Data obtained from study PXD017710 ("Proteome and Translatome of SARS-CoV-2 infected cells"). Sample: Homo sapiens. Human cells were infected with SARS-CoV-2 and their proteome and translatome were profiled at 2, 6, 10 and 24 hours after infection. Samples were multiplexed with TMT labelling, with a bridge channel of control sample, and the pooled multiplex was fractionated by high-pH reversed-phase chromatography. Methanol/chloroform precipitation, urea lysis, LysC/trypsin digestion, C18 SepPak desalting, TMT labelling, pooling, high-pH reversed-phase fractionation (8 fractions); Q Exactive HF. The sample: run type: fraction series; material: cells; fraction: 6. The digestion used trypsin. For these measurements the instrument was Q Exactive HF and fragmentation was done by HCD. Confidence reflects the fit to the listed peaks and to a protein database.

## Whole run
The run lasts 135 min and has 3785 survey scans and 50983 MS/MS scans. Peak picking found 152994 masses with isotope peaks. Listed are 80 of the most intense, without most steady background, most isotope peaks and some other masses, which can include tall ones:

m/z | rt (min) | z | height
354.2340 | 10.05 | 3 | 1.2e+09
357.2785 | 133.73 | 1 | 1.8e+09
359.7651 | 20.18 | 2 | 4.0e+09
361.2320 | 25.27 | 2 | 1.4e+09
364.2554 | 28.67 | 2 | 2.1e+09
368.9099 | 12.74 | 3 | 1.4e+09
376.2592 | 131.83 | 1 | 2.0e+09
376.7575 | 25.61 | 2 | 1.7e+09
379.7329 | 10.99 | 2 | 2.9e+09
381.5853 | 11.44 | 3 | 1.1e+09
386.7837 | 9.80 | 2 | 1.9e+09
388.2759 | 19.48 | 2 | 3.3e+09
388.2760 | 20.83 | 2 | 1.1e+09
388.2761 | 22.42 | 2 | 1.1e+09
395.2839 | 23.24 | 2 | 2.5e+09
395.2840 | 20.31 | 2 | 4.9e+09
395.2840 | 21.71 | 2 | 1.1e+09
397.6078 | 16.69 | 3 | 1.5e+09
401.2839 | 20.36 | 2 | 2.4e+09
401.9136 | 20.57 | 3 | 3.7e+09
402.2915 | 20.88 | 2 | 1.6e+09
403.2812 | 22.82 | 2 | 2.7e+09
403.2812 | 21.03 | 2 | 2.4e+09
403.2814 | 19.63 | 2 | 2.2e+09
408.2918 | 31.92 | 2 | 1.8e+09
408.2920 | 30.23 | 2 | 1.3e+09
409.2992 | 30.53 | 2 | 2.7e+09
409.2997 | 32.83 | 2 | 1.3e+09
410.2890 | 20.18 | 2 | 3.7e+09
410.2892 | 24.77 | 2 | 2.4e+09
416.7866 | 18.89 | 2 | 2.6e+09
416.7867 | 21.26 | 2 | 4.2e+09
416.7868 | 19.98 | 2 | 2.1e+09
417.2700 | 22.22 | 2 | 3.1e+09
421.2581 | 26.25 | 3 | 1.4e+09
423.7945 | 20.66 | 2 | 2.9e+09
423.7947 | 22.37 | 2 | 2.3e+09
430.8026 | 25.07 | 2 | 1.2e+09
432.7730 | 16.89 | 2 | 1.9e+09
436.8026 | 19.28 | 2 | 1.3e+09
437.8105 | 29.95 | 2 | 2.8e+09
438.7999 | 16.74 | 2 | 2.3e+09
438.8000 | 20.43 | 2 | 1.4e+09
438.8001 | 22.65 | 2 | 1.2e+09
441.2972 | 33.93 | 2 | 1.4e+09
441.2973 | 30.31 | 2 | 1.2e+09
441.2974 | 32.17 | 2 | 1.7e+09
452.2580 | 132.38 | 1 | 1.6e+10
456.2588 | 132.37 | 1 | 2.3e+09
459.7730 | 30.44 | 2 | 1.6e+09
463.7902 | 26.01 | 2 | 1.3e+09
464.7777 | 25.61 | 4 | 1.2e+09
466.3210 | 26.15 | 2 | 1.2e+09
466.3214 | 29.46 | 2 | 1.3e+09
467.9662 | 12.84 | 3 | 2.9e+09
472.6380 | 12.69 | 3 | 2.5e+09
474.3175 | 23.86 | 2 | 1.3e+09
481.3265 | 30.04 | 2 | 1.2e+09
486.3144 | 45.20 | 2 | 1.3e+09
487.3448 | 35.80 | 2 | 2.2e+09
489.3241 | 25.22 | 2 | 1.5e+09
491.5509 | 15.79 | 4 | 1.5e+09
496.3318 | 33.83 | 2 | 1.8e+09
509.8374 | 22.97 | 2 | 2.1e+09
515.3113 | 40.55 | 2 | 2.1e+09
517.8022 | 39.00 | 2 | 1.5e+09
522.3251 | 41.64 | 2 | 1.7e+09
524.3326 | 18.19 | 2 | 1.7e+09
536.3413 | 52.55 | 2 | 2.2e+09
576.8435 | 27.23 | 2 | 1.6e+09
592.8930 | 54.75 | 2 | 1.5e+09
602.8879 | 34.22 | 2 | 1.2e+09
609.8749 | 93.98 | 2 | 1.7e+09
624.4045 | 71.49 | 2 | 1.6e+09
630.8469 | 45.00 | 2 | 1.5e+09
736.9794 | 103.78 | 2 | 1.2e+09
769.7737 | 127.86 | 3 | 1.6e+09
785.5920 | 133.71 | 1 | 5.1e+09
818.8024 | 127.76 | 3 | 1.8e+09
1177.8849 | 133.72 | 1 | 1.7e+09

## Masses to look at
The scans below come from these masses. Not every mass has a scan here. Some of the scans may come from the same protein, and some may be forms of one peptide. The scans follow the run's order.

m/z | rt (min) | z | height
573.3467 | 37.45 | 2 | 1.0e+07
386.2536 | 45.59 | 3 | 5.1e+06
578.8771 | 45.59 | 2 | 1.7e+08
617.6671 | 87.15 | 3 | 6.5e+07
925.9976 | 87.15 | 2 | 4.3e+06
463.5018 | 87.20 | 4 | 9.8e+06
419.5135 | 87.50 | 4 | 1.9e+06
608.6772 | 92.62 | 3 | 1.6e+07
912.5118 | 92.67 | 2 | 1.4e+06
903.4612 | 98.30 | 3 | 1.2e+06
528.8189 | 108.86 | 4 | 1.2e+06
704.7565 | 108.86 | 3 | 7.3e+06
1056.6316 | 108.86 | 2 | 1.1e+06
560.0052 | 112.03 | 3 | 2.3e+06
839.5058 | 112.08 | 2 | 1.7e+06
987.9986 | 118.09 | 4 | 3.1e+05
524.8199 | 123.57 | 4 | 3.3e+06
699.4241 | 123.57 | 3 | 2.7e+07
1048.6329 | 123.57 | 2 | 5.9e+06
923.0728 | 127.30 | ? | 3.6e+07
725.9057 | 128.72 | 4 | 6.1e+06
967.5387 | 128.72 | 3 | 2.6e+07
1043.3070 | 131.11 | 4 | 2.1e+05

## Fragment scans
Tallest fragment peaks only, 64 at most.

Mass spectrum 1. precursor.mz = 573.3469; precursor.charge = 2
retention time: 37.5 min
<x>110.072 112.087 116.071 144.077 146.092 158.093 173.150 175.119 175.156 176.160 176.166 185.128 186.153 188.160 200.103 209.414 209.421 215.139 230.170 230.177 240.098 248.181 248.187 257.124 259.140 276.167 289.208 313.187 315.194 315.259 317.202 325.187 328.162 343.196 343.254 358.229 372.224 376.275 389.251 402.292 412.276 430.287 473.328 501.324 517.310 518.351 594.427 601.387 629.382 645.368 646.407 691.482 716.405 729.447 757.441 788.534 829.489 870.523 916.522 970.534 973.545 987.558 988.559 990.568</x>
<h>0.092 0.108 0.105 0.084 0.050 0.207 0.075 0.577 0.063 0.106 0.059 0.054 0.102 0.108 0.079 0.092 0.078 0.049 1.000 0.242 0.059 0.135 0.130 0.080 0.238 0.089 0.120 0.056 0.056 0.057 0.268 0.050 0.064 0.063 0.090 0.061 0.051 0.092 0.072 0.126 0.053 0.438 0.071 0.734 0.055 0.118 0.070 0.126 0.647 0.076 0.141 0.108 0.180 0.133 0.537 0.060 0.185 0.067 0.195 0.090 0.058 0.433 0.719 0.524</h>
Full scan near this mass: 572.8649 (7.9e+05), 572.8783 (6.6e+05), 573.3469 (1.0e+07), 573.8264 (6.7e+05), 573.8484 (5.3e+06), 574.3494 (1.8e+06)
Leading candidate: (+229.16)-SLAQQLTR (99%)
From: Laminin subunit gamma-2 (LAMC2, Q13753)
Fragment matches: 175.119 is y1, 276.167 is y2, 389.251 is y3, 517.310 is y4, 645.368 is y5, 716.405 is y6, 829.489 is y7, 317.202 is b1, 430.287 is b2, 501.324 is b3, 629.382 is b4, 757.441 is b5, 870.523 is b6, 158.093 is y1-NH3, 259.140 is y2-NH3, 372.224 is y3-NH3, 412.276 is b2-H2O, 289.208 is a1, 402.292 is a2, 473.328 is a3, 601.387 is a4, 729.447 is a5, 185.128 is internal LA, 200.103 is internal AQ, 215.139 is internal LT, 257.124 is internal QQ, 313.187 is internal LAQ, 325.187 is internal QLT-H2O, 328.162 is internal AQQ, 343.196 is internal QLT, 112.087 is imm(R-NH3), 230.170 is whole tag

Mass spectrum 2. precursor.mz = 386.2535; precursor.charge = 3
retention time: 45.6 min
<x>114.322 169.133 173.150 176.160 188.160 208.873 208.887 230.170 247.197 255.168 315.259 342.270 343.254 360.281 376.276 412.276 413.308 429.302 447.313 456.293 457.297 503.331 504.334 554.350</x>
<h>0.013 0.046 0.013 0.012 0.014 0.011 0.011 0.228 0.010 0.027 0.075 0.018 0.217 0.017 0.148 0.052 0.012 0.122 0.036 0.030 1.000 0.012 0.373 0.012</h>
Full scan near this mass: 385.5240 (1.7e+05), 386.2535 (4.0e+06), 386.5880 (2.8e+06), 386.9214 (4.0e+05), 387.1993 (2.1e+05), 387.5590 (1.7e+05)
Leading candidate: (+229.16)-LNPVGAK(+229.16) (99%)
From: GrpE protein homolog 1, mitochondrial (GRPEL1, Q9HAV7)
Fragment matches: 376.276 is y1, 447.313 is y2, 504.334 is y3, 343.254 is b1, 457.297 is b2, 554.350 is b3, 315.259 is a1, 429.302 is a2, 230.170 is whole tag

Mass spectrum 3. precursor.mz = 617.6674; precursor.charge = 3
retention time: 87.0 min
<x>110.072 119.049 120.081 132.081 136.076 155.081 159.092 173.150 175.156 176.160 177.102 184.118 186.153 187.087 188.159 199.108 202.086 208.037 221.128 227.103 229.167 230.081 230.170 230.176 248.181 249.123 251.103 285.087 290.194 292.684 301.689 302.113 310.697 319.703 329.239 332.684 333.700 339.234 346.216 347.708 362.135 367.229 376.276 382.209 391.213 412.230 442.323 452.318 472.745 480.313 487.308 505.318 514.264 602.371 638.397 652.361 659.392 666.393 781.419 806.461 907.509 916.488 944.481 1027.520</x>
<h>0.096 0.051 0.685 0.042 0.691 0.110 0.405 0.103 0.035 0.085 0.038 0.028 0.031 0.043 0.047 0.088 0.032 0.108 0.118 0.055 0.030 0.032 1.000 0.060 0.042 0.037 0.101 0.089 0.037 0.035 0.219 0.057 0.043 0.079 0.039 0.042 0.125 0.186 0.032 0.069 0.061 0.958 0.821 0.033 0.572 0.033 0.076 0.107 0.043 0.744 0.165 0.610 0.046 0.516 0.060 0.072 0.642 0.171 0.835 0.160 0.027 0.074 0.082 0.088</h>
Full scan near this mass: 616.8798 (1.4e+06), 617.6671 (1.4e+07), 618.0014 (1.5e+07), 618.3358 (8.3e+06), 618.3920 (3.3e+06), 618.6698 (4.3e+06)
Leading candidate: (+229.16)-HLWDYTFGPEK(+229.16) (99%)
From: Actin-related protein 2 (ACTR2, P61160)
Fragment matches: 376.276 is y1, 505.318 is y2, 602.371 is y3, 301.689 is y3 2+, 659.392 is y4, 806.461 is y5, 907.509 is y6, 367.229 is b1, 184.118 is b1 2+, 480.313 is b2, 666.393 is b3, 333.700 is b3 2+, 781.419 is b4, 391.213 is b4 2+, 944.481 is b5, 472.745 is b5 2+, 487.308 is y2-H2O, 292.684 is y3-H2O 2+, 382.209 is b4-H2O 2+, 1027.520 is b6-H2O, 514.264 is b6-H2O 2+, 339.234 is a1, 452.318 is a2, 638.397 is a3, 916.488 is a5, 155.081 is internal GP, 199.108 is internal PE-CO, 221.128 is internal TF-CO, 227.103 is internal PE, 249.123 is internal TF, 302.113 is internal WD, 110.072 is imm(H), 120.081 is imm(F), 136.076 is imm(Y), 159.092 is imm(W), 230.170 is whole tag

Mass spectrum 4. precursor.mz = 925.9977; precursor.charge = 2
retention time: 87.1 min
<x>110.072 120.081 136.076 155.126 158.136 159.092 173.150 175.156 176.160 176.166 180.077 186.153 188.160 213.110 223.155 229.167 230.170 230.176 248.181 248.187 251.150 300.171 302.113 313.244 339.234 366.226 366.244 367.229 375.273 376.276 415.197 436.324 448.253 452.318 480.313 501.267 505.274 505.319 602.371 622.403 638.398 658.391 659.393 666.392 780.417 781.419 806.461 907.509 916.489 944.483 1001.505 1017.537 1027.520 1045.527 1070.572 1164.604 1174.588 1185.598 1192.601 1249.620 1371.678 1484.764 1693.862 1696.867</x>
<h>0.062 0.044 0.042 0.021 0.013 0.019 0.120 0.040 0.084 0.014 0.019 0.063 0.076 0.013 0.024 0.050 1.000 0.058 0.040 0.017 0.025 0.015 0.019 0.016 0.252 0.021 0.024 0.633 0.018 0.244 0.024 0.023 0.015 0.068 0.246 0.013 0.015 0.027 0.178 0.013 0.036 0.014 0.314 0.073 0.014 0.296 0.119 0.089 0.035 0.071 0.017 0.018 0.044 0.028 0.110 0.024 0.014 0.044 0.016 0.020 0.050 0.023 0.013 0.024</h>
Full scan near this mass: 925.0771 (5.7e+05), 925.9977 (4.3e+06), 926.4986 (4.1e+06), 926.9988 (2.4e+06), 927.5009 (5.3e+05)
The same neutral mass as scan 3, at another charge and at about the same time. Recurring here: that scan's b4, b5, y1, y2, y3, y4, y5 and y6.
Leading candidate: (+229.16)-HLWDYTFGPEK(+229.16) (99%)
From: Actin-related protein 2 (ACTR2, P61160)
Fragment matches: 376.276 is y1, 505.319 is y2, 602.371 is y3, 659.393 is y4, 806.461 is y5, 907.509 is y6, 1070.572 is y7, 1185.598 is y8, 1371.678 is y9, 1484.764 is y10, 367.229 is b1, 480.313 is b2, 666.392 is b3, 781.419 is b4, 944.483 is b5, 1045.527 is b6, 1192.601 is b7, 1249.620 is b8, 1027.520 is b6-H2O, 1174.588 is b7-H2O, 339.234 is a1, 452.318 is a2, 638.398 is a3, 916.489 is a5, 1017.537 is a6, 1164.604 is a7, 300.171 is internal LW, 302.113 is internal WD, 415.197 is internal LWD, 110.072 is imm(H), 120.081 is imm(F), 136.076 is imm(Y), 159.092 is imm(W), 230.170 is whole tag

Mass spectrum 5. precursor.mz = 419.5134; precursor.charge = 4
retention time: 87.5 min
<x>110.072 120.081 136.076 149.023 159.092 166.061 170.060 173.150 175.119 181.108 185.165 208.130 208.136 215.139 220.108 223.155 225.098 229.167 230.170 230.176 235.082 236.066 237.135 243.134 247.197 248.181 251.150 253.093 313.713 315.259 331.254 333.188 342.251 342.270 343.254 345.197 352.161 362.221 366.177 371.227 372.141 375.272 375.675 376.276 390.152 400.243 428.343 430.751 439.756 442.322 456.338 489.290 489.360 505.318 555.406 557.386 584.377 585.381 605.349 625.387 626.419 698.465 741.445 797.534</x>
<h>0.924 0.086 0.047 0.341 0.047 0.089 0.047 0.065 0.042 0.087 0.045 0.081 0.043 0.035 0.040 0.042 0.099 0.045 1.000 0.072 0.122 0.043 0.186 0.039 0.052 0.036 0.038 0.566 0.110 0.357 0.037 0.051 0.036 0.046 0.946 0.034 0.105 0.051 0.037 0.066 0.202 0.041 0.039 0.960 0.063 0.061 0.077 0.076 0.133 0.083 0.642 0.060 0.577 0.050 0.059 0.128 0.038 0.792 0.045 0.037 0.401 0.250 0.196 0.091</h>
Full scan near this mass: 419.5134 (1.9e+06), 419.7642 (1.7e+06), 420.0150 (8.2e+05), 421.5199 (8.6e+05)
Leading candidate: (+229.16)-ILELVHDHLK(+229.16) (99%)
From: Signal transducer and activator of transcription 2 (STAT2, P52630)
Fragment matches: 376.276 is y1, 489.360 is y2, 626.419 is y3, 313.713 is y3 2+, 741.445 is y4, 371.227 is y4 2+, 439.756 is y5 2+, 489.290 is y6 2+, 343.254 is b1, 456.338 is b2, 585.381 is b3, 698.465 is b4, 797.534 is b5, 362.221 is y4-H2O 2+, 430.751 is y5-H2O 2+, 315.259 is a1, 428.343 is a2, 557.386 is a3, 215.139 is internal LE-CO, 223.155 is internal HL-CO, 225.098 is internal HD-CO, 237.135 is internal VH, 243.134 is internal LE, 251.150 is internal HL, 253.093 is internal HD, 352.161 is internal VHD, 366.177 is internal DHL, 390.152 is internal HDH, 110.072 is imm(H), 230.170 is whole tag

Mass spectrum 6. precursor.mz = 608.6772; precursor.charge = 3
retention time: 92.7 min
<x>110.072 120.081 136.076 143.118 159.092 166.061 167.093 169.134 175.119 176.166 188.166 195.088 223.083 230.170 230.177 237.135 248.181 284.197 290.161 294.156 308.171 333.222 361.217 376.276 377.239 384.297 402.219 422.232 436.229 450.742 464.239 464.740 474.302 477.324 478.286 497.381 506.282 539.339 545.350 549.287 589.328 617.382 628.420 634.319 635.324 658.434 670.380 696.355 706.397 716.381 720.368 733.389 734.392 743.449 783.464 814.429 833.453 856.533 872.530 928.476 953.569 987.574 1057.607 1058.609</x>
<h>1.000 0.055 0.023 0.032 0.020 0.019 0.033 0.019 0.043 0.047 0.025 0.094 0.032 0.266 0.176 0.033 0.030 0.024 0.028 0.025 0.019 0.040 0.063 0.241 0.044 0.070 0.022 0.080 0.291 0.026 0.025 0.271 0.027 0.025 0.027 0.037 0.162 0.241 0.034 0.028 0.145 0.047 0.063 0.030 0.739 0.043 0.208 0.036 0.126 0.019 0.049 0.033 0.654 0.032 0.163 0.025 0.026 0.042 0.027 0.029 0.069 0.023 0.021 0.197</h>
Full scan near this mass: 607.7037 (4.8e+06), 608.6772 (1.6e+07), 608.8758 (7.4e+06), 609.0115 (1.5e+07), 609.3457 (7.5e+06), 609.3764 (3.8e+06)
Leading candidate: (+229.16)-FEEVHGILMYK(+229.16) (99%)
From: Sulfotransferase 1E1 (SULT1E1, P49888)
Fragment matches: 376.276 is y1, 539.339 is y2, 670.380 is y3, 783.464 is y4, 953.569 is y6, 377.239 is b1, 506.282 is b2, 635.324 is b3, 734.392 is b4, 436.229 is b5 2+, 928.476 is b6, 464.740 is b6 2+, 716.381 is b4-H2O, 478.286 is a2, 706.397 is a4, 167.093 is internal HG-CO, 195.088 is internal HG, 237.135 is internal VH, 284.197 is internal GIL, 294.156 is internal VHG, 308.171 is internal HGI, 110.072 is imm(H), 120.081 is imm(F), 136.076 is imm(Y), 230.170 is whole tag

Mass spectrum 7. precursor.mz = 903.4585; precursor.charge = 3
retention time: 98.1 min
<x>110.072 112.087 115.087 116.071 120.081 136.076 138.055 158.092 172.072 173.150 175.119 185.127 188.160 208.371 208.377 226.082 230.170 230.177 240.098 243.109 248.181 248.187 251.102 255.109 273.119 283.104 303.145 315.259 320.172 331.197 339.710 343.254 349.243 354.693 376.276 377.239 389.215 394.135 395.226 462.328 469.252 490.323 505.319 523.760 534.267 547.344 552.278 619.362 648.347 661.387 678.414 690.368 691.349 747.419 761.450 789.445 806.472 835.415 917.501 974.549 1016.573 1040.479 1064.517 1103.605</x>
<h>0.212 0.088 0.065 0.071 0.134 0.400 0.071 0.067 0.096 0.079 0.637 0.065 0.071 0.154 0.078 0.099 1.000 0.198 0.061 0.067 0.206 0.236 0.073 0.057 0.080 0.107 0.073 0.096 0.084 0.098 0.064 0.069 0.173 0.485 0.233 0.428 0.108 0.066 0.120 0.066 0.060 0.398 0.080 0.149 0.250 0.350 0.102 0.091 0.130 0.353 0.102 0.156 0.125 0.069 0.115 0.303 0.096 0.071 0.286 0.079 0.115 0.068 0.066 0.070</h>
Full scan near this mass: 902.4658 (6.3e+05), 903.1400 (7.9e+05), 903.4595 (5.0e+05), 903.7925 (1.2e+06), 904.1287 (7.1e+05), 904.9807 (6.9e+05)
Leading candidate: (+229.16)-FLGNQQVSYGQSLSFDYRVDR (99%)
From: Laminin subunit gamma-2 (LAMC2, Q13753)
Fragment matches: 175.119 is y1, 389.215 is y3, 354.693 is y5 2+, 377.239 is b1, 490.323 is b2, 547.344 is b3, 661.387 is b4, 789.445 is b5, 917.501 is b6, 1016.573 is b7, 1103.605 is b8, 158.092 is y1-NH3, 273.119 is y2-NH3, 690.368 is y5-H2O, 691.349 is y5-NH3, 1040.479 is y8-NH3, 349.243 is a1, 462.328 is a2, 761.450 is a5, 172.072 is internal GN, 243.109 is internal NQ, 251.102 is internal SY, 320.172 is internal YR, 534.267 is internal DYRV, 112.087 is imm(R-NH3), 120.081 is imm(F), 136.076 is imm(Y), 230.170 is whole tag

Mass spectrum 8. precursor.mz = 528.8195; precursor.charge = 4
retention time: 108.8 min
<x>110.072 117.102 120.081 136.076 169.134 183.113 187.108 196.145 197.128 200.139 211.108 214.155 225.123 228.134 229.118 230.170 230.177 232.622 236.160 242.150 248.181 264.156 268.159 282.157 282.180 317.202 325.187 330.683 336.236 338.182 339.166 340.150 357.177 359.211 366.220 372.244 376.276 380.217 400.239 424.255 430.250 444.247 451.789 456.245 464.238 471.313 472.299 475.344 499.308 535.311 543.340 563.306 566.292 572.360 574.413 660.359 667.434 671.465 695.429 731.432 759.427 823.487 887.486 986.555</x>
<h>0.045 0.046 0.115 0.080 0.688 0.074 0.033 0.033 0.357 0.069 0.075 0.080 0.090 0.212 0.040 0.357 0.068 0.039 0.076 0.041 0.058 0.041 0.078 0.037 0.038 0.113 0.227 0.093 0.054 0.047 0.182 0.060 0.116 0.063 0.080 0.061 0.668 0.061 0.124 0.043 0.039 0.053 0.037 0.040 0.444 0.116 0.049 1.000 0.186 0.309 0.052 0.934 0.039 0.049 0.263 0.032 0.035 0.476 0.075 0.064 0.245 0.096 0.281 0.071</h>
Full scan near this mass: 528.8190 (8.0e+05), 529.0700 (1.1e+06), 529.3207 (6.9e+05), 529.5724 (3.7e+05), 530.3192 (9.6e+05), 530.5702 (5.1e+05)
Leading candidate: (+229.16)-SM(+15.99)VPVQVQLDVPVVK(+229.16) (99%)
From: Regulator of chromosome condensation (RCC1, P18754)
Fragment matches: 376.276 is y1, 475.344 is y2, 574.413 is y3, 671.465 is y4, 336.236 is y4 2+, 317.202 is b1, 464.238 is b2, 563.306 is b3, 660.359 is b4, 759.427 is b5, 887.486 is b6, 986.555 is b7, 400.239 is b2-CH4SO, 499.308 is b3-CH4SO, 695.429 is b5-CH4SO, 823.487 is b6-CH4SO, 535.311 is a3, 731.432 is a5, 169.134 is internal VP-CO, 197.128 is internal VP, 200.139 is internal VQ-CO, 214.155 is internal QL-CO, 228.134 is internal VQ, 229.118 is internal LD, 242.150 is internal QL, 325.187 is internal PVQ, 357.177 is internal QLD, 424.255 is internal VPVQ, 456.245 is internal VQLD, 230.170 is whole tag

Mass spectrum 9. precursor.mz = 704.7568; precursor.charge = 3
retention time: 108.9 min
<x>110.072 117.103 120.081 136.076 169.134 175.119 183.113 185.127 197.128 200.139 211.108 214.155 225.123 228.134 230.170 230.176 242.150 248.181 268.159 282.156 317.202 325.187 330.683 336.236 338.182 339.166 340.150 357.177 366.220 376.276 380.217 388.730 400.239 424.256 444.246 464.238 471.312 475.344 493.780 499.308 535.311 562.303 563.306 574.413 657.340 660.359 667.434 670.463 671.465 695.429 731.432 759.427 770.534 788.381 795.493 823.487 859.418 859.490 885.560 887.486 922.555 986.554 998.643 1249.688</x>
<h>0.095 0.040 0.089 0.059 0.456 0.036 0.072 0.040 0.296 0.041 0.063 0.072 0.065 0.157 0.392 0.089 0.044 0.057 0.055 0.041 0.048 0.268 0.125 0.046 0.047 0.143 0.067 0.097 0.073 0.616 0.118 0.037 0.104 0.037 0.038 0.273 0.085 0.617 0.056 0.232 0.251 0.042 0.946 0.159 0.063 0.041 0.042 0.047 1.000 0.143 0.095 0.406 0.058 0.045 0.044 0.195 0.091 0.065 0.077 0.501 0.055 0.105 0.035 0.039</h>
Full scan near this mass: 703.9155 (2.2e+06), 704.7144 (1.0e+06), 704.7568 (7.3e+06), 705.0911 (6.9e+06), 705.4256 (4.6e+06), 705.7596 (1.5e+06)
The same neutral mass as scan 8, in a different charge state and at about the same time. Shared peaks include scan 8's b5, b6, b7, y1, y2, y3, y4 and y4 2+.
Leading candidate: (+229.16)-SM(+15.99)VPVQVQLDVPVVK(+229.16) (99%)
From: Regulator of chromosome condensation (RCC1, P18754)
Fragment matches: 376.276 is y1, 475.344 is y2, 574.413 is y3, 671.465 is y4, 336.236 is y4 2+, 770.534 is y5, 885.560 is y6, 998.643 is y7, 317.202 is b1, 464.238 is b2, 563.306 is b3, 660.359 is b4, 759.427 is b5, 887.486 is b6, 986.554 is b7, 400.239 is b2-CH4SO, 499.308 is b3-CH4SO, 695.429 is b5-CH4SO, 823.487 is b6-CH4SO, 922.555 is b7-CH4SO, 535.311 is a3, 731.432 is a5, 859.490 is a6, 169.134 is internal VP-CO, 197.128 is internal VP, 200.139 is internal VQ-CO, 214.155 is internal QL-CO, 228.134 is internal VQ, 242.150 is internal QL, 325.187 is internal PVQ, 357.177 is internal QLD, 424.256 is internal VPVQ, 230.170 is whole tag

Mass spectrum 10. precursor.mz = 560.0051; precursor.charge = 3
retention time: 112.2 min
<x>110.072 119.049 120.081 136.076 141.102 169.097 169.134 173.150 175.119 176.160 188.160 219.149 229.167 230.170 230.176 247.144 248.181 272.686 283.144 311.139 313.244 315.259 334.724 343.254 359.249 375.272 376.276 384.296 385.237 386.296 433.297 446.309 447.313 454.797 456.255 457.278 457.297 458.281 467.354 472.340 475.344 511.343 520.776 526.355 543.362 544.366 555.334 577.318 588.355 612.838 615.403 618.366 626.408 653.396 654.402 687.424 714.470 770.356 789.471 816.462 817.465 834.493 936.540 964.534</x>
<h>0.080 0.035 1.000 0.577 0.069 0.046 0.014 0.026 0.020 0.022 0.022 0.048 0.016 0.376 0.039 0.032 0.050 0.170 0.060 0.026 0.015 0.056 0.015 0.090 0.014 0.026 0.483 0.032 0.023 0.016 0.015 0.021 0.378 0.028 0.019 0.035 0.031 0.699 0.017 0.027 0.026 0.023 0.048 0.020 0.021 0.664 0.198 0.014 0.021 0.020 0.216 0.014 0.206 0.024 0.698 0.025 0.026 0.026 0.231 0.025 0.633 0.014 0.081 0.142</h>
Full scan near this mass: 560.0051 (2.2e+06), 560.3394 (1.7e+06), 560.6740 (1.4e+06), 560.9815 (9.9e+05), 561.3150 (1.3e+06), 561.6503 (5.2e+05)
Leading candidate: (+229.16)-LDPVYFVAPAK(+229.16) (99%)
From: Laminin subunit gamma-2 (LAMC2, Q13753)
Fragment matches: 376.276 is y1, 447.313 is y2, 544.366 is y3, 272.686 is y3 2+, 615.403 is y4, 714.470 is y5, 343.254 is b1, 458.281 is b2, 555.334 is b3, 654.402 is b4, 817.465 is b5, 964.534 is b6, 359.249 is y1-NH3, 526.355 is y3-H2O, 315.259 is a1, 626.408 is a4, 789.471 is a5, 936.540 is a6, 141.102 is internal AP-CO, 169.097 is internal AP, 219.149 is internal FV-CO, 247.144 is internal FV, 283.144 is internal YF-CO, 311.139 is internal YF, 120.081 is imm(F), 136.076 is imm(Y), 230.170 is whole tag

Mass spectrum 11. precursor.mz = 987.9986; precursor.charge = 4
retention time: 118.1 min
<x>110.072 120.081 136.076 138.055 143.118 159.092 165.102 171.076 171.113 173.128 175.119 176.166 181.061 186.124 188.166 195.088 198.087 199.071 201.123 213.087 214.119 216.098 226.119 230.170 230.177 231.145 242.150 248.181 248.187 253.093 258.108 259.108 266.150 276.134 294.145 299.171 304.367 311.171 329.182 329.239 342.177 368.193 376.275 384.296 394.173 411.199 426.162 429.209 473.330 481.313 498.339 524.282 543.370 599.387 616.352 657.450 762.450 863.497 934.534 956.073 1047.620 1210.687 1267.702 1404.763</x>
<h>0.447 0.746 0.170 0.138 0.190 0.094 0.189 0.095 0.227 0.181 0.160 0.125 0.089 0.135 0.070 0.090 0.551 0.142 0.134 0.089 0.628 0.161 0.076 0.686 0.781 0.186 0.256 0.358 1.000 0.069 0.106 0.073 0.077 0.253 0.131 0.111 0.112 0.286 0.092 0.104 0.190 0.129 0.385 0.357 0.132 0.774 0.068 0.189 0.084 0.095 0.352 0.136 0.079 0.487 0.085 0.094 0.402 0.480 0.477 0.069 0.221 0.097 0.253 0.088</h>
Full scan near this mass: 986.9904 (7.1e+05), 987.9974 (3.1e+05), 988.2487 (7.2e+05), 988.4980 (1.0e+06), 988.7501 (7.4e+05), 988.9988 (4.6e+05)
Leading candidate: no reliable match

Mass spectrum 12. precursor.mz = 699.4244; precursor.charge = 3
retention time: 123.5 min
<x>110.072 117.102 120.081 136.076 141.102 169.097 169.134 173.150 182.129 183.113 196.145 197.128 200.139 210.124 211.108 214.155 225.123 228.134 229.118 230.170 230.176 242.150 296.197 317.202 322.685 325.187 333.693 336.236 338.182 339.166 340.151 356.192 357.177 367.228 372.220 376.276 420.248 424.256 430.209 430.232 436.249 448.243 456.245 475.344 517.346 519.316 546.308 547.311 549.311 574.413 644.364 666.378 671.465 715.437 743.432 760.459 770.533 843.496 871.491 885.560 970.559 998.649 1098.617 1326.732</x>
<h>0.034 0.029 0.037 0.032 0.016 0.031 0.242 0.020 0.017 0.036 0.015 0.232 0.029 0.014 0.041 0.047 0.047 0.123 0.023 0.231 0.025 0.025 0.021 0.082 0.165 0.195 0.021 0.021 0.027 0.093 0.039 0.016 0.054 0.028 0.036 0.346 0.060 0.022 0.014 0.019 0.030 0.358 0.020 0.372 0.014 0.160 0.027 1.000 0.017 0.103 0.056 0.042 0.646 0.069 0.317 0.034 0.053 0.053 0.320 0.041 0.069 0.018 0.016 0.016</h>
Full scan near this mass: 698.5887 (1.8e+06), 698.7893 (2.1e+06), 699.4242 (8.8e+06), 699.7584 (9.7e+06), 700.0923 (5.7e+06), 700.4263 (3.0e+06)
Compared with scan 9, the neutral mass is about 16.00 Da lighter. The peaks in common include scan 9's y1, y2, y3, y4, y4 2+, y5, y6 and y7. Moved by the same mass: that scan's b2 to 448.243, b3 to 547.311, b4 to 644.364, b5 to 743.432, b6 to 871.491.
Leading candidate: (+229.16)-SMVPVQVQLDVPVVK(+229.16) (99%)
From: Regulator of chromosome condensation (RCC1, P18754)
Fragment matches: 376.276 is y1, 475.344 is y2, 574.413 is y3, 671.465 is y4, 336.236 is y4 2+, 770.533 is y5, 885.560 is y6, 998.649 is y7, 317.202 is b1, 448.243 is b2, 547.311 is b3, 644.364 is b4, 743.432 is b5, 871.491 is b6, 970.559 is b7, 1098.617 is b8, 1326.732 is b10, 430.232 is b2-H2O, 420.248 is a2, 519.316 is a3, 715.437 is a5, 843.496 is a6, 169.134 is internal VP-CO, 197.128 is internal VP, 200.139 is internal VQ-CO, 214.155 is internal QL-CO, 228.134 is internal VQ, 229.118 is internal LD, 242.150 is internal QL, 296.197 is internal VPV, 325.187 is internal PVQ, 356.192 is internal QVQ, 357.177 is internal QLD, 424.256 is internal VPVQ, 456.245 is internal VQLD, 230.170 is whole tag

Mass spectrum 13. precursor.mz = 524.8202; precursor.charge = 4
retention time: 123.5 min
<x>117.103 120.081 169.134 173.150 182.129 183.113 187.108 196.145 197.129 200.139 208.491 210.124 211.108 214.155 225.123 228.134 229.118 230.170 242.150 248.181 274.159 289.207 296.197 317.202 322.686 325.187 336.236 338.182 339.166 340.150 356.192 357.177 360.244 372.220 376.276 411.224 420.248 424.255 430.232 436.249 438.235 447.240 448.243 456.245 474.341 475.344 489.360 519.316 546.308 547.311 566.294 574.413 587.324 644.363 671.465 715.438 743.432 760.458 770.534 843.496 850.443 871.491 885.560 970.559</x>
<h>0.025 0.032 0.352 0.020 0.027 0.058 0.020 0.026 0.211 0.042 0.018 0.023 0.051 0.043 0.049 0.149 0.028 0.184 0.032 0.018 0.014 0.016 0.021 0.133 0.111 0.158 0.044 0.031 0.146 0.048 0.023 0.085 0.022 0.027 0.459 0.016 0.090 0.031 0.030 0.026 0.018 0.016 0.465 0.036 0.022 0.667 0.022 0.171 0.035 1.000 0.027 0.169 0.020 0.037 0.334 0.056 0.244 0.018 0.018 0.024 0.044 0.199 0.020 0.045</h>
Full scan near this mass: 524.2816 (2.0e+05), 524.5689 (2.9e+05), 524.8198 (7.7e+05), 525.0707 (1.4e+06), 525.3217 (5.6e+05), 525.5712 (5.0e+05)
The same neutral mass as scan 12, at another charge and at about the same time. Shared peaks include that scan's b7, y1, y2, y3, y4, y4 2+, y5 and y6.
Leading candidate: (+229.16)-SMVPVQVQLDVPVVK(+229.16) (99%)
From: Regulator of chromosome condensation (RCC1, P18754)
Fragment matches: 376.276 is y1, 475.344 is y2, 574.413 is y3, 671.465 is y4, 336.236 is y4 2+, 770.534 is y5, 885.560 is y6, 317.202 is b1, 448.243 is b2, 547.311 is b3, 644.363 is b4, 743.432 is b5, 871.491 is b6, 970.559 is b7, 430.232 is b2-H2O, 289.207 is a1, 420.248 is a2, 519.316 is a3, 715.438 is a5, 843.496 is a6, 169.134 is internal VP-CO, 197.129 is internal VP, 200.139 is internal VQ-CO, 214.155 is internal QL-CO, 228.134 is internal VQ, 229.118 is internal LD, 242.150 is internal QL, 296.197 is internal VPV, 325.187 is internal PVQ, 356.192 is internal QVQ, 357.177 is internal QLD, 411.224 is internal DVPV, 424.255 is internal VPVQ, 456.245 is internal VQLD, 230.170 is whole tag

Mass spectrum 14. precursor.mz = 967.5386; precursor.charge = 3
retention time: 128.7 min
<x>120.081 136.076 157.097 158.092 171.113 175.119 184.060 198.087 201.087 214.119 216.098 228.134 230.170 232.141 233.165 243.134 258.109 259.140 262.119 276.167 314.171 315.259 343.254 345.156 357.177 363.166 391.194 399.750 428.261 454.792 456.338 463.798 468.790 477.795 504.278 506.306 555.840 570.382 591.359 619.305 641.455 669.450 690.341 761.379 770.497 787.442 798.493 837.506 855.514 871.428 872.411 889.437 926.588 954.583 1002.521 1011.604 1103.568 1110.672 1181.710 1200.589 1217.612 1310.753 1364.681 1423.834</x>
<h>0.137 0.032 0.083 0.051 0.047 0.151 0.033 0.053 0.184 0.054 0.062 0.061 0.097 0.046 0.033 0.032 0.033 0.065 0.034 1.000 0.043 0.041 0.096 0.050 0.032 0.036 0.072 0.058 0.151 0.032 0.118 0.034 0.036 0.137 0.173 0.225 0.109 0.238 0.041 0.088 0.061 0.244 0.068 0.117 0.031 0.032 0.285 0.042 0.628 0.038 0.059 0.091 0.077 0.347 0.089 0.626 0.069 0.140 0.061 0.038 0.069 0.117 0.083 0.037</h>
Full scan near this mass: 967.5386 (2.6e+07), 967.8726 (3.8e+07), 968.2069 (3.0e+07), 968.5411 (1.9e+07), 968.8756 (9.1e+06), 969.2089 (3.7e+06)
Leading candidate: (+229.16)-LINVEGVGVAELLFNTIQAADIDTR (99%)
From: Actin-related protein 2 (ACTR2, P61160)
Fragment matches: 175.119 is y1, 276.167 is y2, 391.194 is y3, 504.278 is y4, 619.305 is y5, 690.341 is y6, 761.379 is y7, 889.437 is y8, 1002.521 is y9, 1103.568 is y10, 1217.612 is y11, 1364.681 is y12, 343.254 is b1, 456.338 is b2, 570.382 is b3, 669.450 is b4, 798.493 is b5, 855.514 is b6, 954.583 is b7, 1011.604 is b8, 1110.672 is b9, 1181.710 is b10, 1310.753 is b11, 1423.834 is b12, 158.092 is y1-NH3, 259.140 is y2-NH3, 871.428 is y8-H2O, 872.411 is y8-NH3, 1200.589 is y11-NH3, 837.506 is b6-H2O, 315.259 is a1, 641.455 is a4, 770.497 is a5, 926.588 is a7, 157.097 is internal GV, 171.113 is internal VA, 198.087 is internal NT-H2O, 201.087 is internal AE, 214.119 is internal NV, 216.098 is internal NT, 228.134 is internal IN, 243.134 is internal EL, 258.109 is internal AAD, 262.119 is internal FN, 314.171 is internal AEL, 345.156 is internal FNT-H2O, 357.177 is internal GVAE, 363.166 is internal FNT, 120.081 is imm(F), 230.170 is whole tag

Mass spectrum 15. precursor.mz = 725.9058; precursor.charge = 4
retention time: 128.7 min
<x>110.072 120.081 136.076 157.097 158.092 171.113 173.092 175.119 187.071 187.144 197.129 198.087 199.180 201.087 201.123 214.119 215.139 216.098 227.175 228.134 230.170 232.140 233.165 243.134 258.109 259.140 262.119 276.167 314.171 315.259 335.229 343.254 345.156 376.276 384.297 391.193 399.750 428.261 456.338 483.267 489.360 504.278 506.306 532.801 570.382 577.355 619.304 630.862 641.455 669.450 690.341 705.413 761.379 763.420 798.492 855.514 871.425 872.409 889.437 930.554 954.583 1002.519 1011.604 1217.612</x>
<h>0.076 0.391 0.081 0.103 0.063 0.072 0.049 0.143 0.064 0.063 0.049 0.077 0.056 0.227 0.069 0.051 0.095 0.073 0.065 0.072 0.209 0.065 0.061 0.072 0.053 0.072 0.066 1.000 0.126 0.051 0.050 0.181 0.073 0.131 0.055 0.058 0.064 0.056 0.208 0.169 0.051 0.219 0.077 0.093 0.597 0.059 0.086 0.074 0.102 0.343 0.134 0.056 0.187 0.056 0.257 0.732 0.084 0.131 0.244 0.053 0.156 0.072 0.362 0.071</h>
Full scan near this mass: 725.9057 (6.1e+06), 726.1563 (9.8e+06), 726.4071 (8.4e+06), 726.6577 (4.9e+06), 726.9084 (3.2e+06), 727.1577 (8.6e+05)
Same neutral mass as scan 14, in a different charge state and at about the same time. Shared peaks include that scan's y3, y4, y5, y6, y7, y8, y9 and y11.
Leading candidate: (+229.16)-LINVEGVGVAELLFNTIQAADIDTR (99%)
From: Actin-related protein 2 (ACTR2, P61160)
Fragment matches: 175.119 is y1, 276.167 is y2, 391.193 is y3, 504.278 is y4, 619.304 is y5, 690.341 is y6, 761.379 is y7, 889.437 is y8, 1002.519 is y9, 1217.612 is y11, 343.254 is b1, 456.338 is b2, 570.382 is b3, 669.450 is b4, 798.492 is b5, 855.514 is b6, 954.583 is b7, 1011.604 is b8, 158.092 is y1-NH3, 259.140 is y2-NH3, 871.425 is y8-H2O, 872.409 is y8-NH3, 315.259 is a1, 641.455 is a4, 157.097 is internal GV, 171.113 is internal VA, 173.092 is internal AE-CO, 187.071 is internal EG, 187.144 is internal TI-CO, 197.129 is internal TI-H2O, 198.087 is internal NT-H2O, 199.180 is internal LL-CO, 201.087 is internal AE, 214.119 is internal NV, 215.139 is internal TI, 216.098 is internal NT, 227.175 is internal LL, 228.134 is internal IN, 243.134 is internal EL, 258.109 is internal AAD, 262.119 is internal FN, 314.171 is internal AEL, 120.081 is imm(F), 230.170 is whole tag

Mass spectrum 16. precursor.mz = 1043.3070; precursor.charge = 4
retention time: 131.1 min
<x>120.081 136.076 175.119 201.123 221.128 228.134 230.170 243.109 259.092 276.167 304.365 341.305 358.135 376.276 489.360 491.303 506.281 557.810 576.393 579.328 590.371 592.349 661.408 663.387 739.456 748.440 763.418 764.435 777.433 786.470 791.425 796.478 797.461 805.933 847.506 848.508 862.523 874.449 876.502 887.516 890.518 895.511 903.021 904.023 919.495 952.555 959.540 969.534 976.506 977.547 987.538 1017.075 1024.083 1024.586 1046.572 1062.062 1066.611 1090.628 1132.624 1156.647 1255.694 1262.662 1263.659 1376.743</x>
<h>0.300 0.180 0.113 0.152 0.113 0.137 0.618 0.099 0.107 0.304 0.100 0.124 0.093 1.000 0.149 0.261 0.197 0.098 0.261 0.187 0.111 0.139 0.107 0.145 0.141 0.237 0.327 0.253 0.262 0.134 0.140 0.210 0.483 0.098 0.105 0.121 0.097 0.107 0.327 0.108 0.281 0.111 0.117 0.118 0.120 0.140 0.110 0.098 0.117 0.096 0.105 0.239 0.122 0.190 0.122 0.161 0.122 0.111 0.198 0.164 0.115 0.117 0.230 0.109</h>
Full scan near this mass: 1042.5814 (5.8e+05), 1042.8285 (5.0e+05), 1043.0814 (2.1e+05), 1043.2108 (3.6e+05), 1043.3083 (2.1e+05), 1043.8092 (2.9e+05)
Leading candidate: (+229.16)-FEAPEALFQPHLIN(+0.98)VEGVGVAELLFNTIQAADIDTR as its M+2 isotope (25%) / (+229.16)-FEAPEALFQPHLINVEGVGVAELLFNTIQAADIDTR as its M+3 isotope (25%) / (+229.16)-FEAPEALFQ(+0.98)PHLINVEGVGVAELLFNTIQAADIDTR as its M+2 isotope (10%) / another sequence or form (40%)
From: Actin-related protein 2 (ACTR2, P61160), if the peptide is right
Fragment matches under the best match: 175.119 is y1, 276.167 is y2, 506.281 is b2, 874.449 is b6, 987.538 is b7, 1262.662 is b9, 919.495 is b14 2+, 1062.062 is b17 2+, 969.534 is b7-H2O, 959.540 is a7, 120.081 is imm(F), 230.170 is whole tag, 1263.659 is b9 isotope

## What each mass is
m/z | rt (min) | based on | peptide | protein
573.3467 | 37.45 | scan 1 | (+229.16)-SLAQQLTR | LAMC2
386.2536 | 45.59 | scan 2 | (+229.16)-LNPVGAK(+229.16) | GRPEL1
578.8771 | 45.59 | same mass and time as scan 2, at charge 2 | (+229.16)-LNPVGAK(+229.16) | GRPEL1
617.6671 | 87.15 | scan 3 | (+229.16)-HLWDYTFGPEK(+229.16) | ACTR2
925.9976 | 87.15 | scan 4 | (+229.16)-HLWDYTFGPEK(+229.16) | ACTR2
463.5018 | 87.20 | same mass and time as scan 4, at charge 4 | (+229.16)-HLWDYTFGPEK(+229.16) | ACTR2
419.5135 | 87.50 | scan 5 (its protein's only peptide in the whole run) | (+229.16)-ILELVHDHLK(+229.16) | STAT2 (rests on one peptide)
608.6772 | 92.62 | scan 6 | (+229.16)-FEEVHGILMYK(+229.16) | SULT1E1
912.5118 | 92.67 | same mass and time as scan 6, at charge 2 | (+229.16)-FEEVHGILMYK(+229.16) | SULT1E1
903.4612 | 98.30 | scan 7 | (+229.16)-FLGNQQVSYGQSLSFDYRVDR | LAMC2
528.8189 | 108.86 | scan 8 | (+229.16)-SM(+15.99)VPVQVQLDVPVVK(+229.16) | RCC1
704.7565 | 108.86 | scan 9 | (+229.16)-SM(+15.99)VPVQVQLDVPVVK(+229.16) | RCC1
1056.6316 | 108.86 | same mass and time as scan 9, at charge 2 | (+229.16)-SM(+15.99)VPVQVQLDVPVVK(+229.16) | RCC1
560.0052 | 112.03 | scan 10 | (+229.16)-LDPVYFVAPAK(+229.16) | LAMC2
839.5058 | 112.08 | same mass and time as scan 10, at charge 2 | (+229.16)-LDPVYFVAPAK(+229.16) | LAMC2
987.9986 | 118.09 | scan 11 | unknown | -
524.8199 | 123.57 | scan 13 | (+229.16)-SMVPVQVQLDVPVVK(+229.16) | RCC1
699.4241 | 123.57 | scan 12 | (+229.16)-SMVPVQVQLDVPVVK(+229.16) | RCC1
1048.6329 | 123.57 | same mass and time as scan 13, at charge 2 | (+229.16)-SMVPVQVQLDVPVVK(+229.16) | RCC1
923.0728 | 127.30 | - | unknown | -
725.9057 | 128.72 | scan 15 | (+229.16)-LINVEGVGVAELLFNTIQAADIDTR | ACTR2
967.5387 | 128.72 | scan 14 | (+229.16)-LINVEGVGVAELLFNTIQAADIDTR | ACTR2
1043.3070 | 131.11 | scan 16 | (+229.16)-FEAPEALFQPHLIN(+0.98)VEGVGVAELLFNTIQAADIDTR as its M+2 isotope (only a guess) | ACTR2, if the peptide is right

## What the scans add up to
- Scans 1, 7 and 10: 3 peptides of Laminin subunit gamma-2 (LAMC2, Q13753). These scans cover residues 246-277 and 825-832 of its 1193 residues.
- Scans 3, 4, 14 and 15: 2 peptides of Actin-related protein 2 (ACTR2, P61160). These scans cover residues 87-97 and 270-294 of its 394 residues. Scan 16 may belong here too.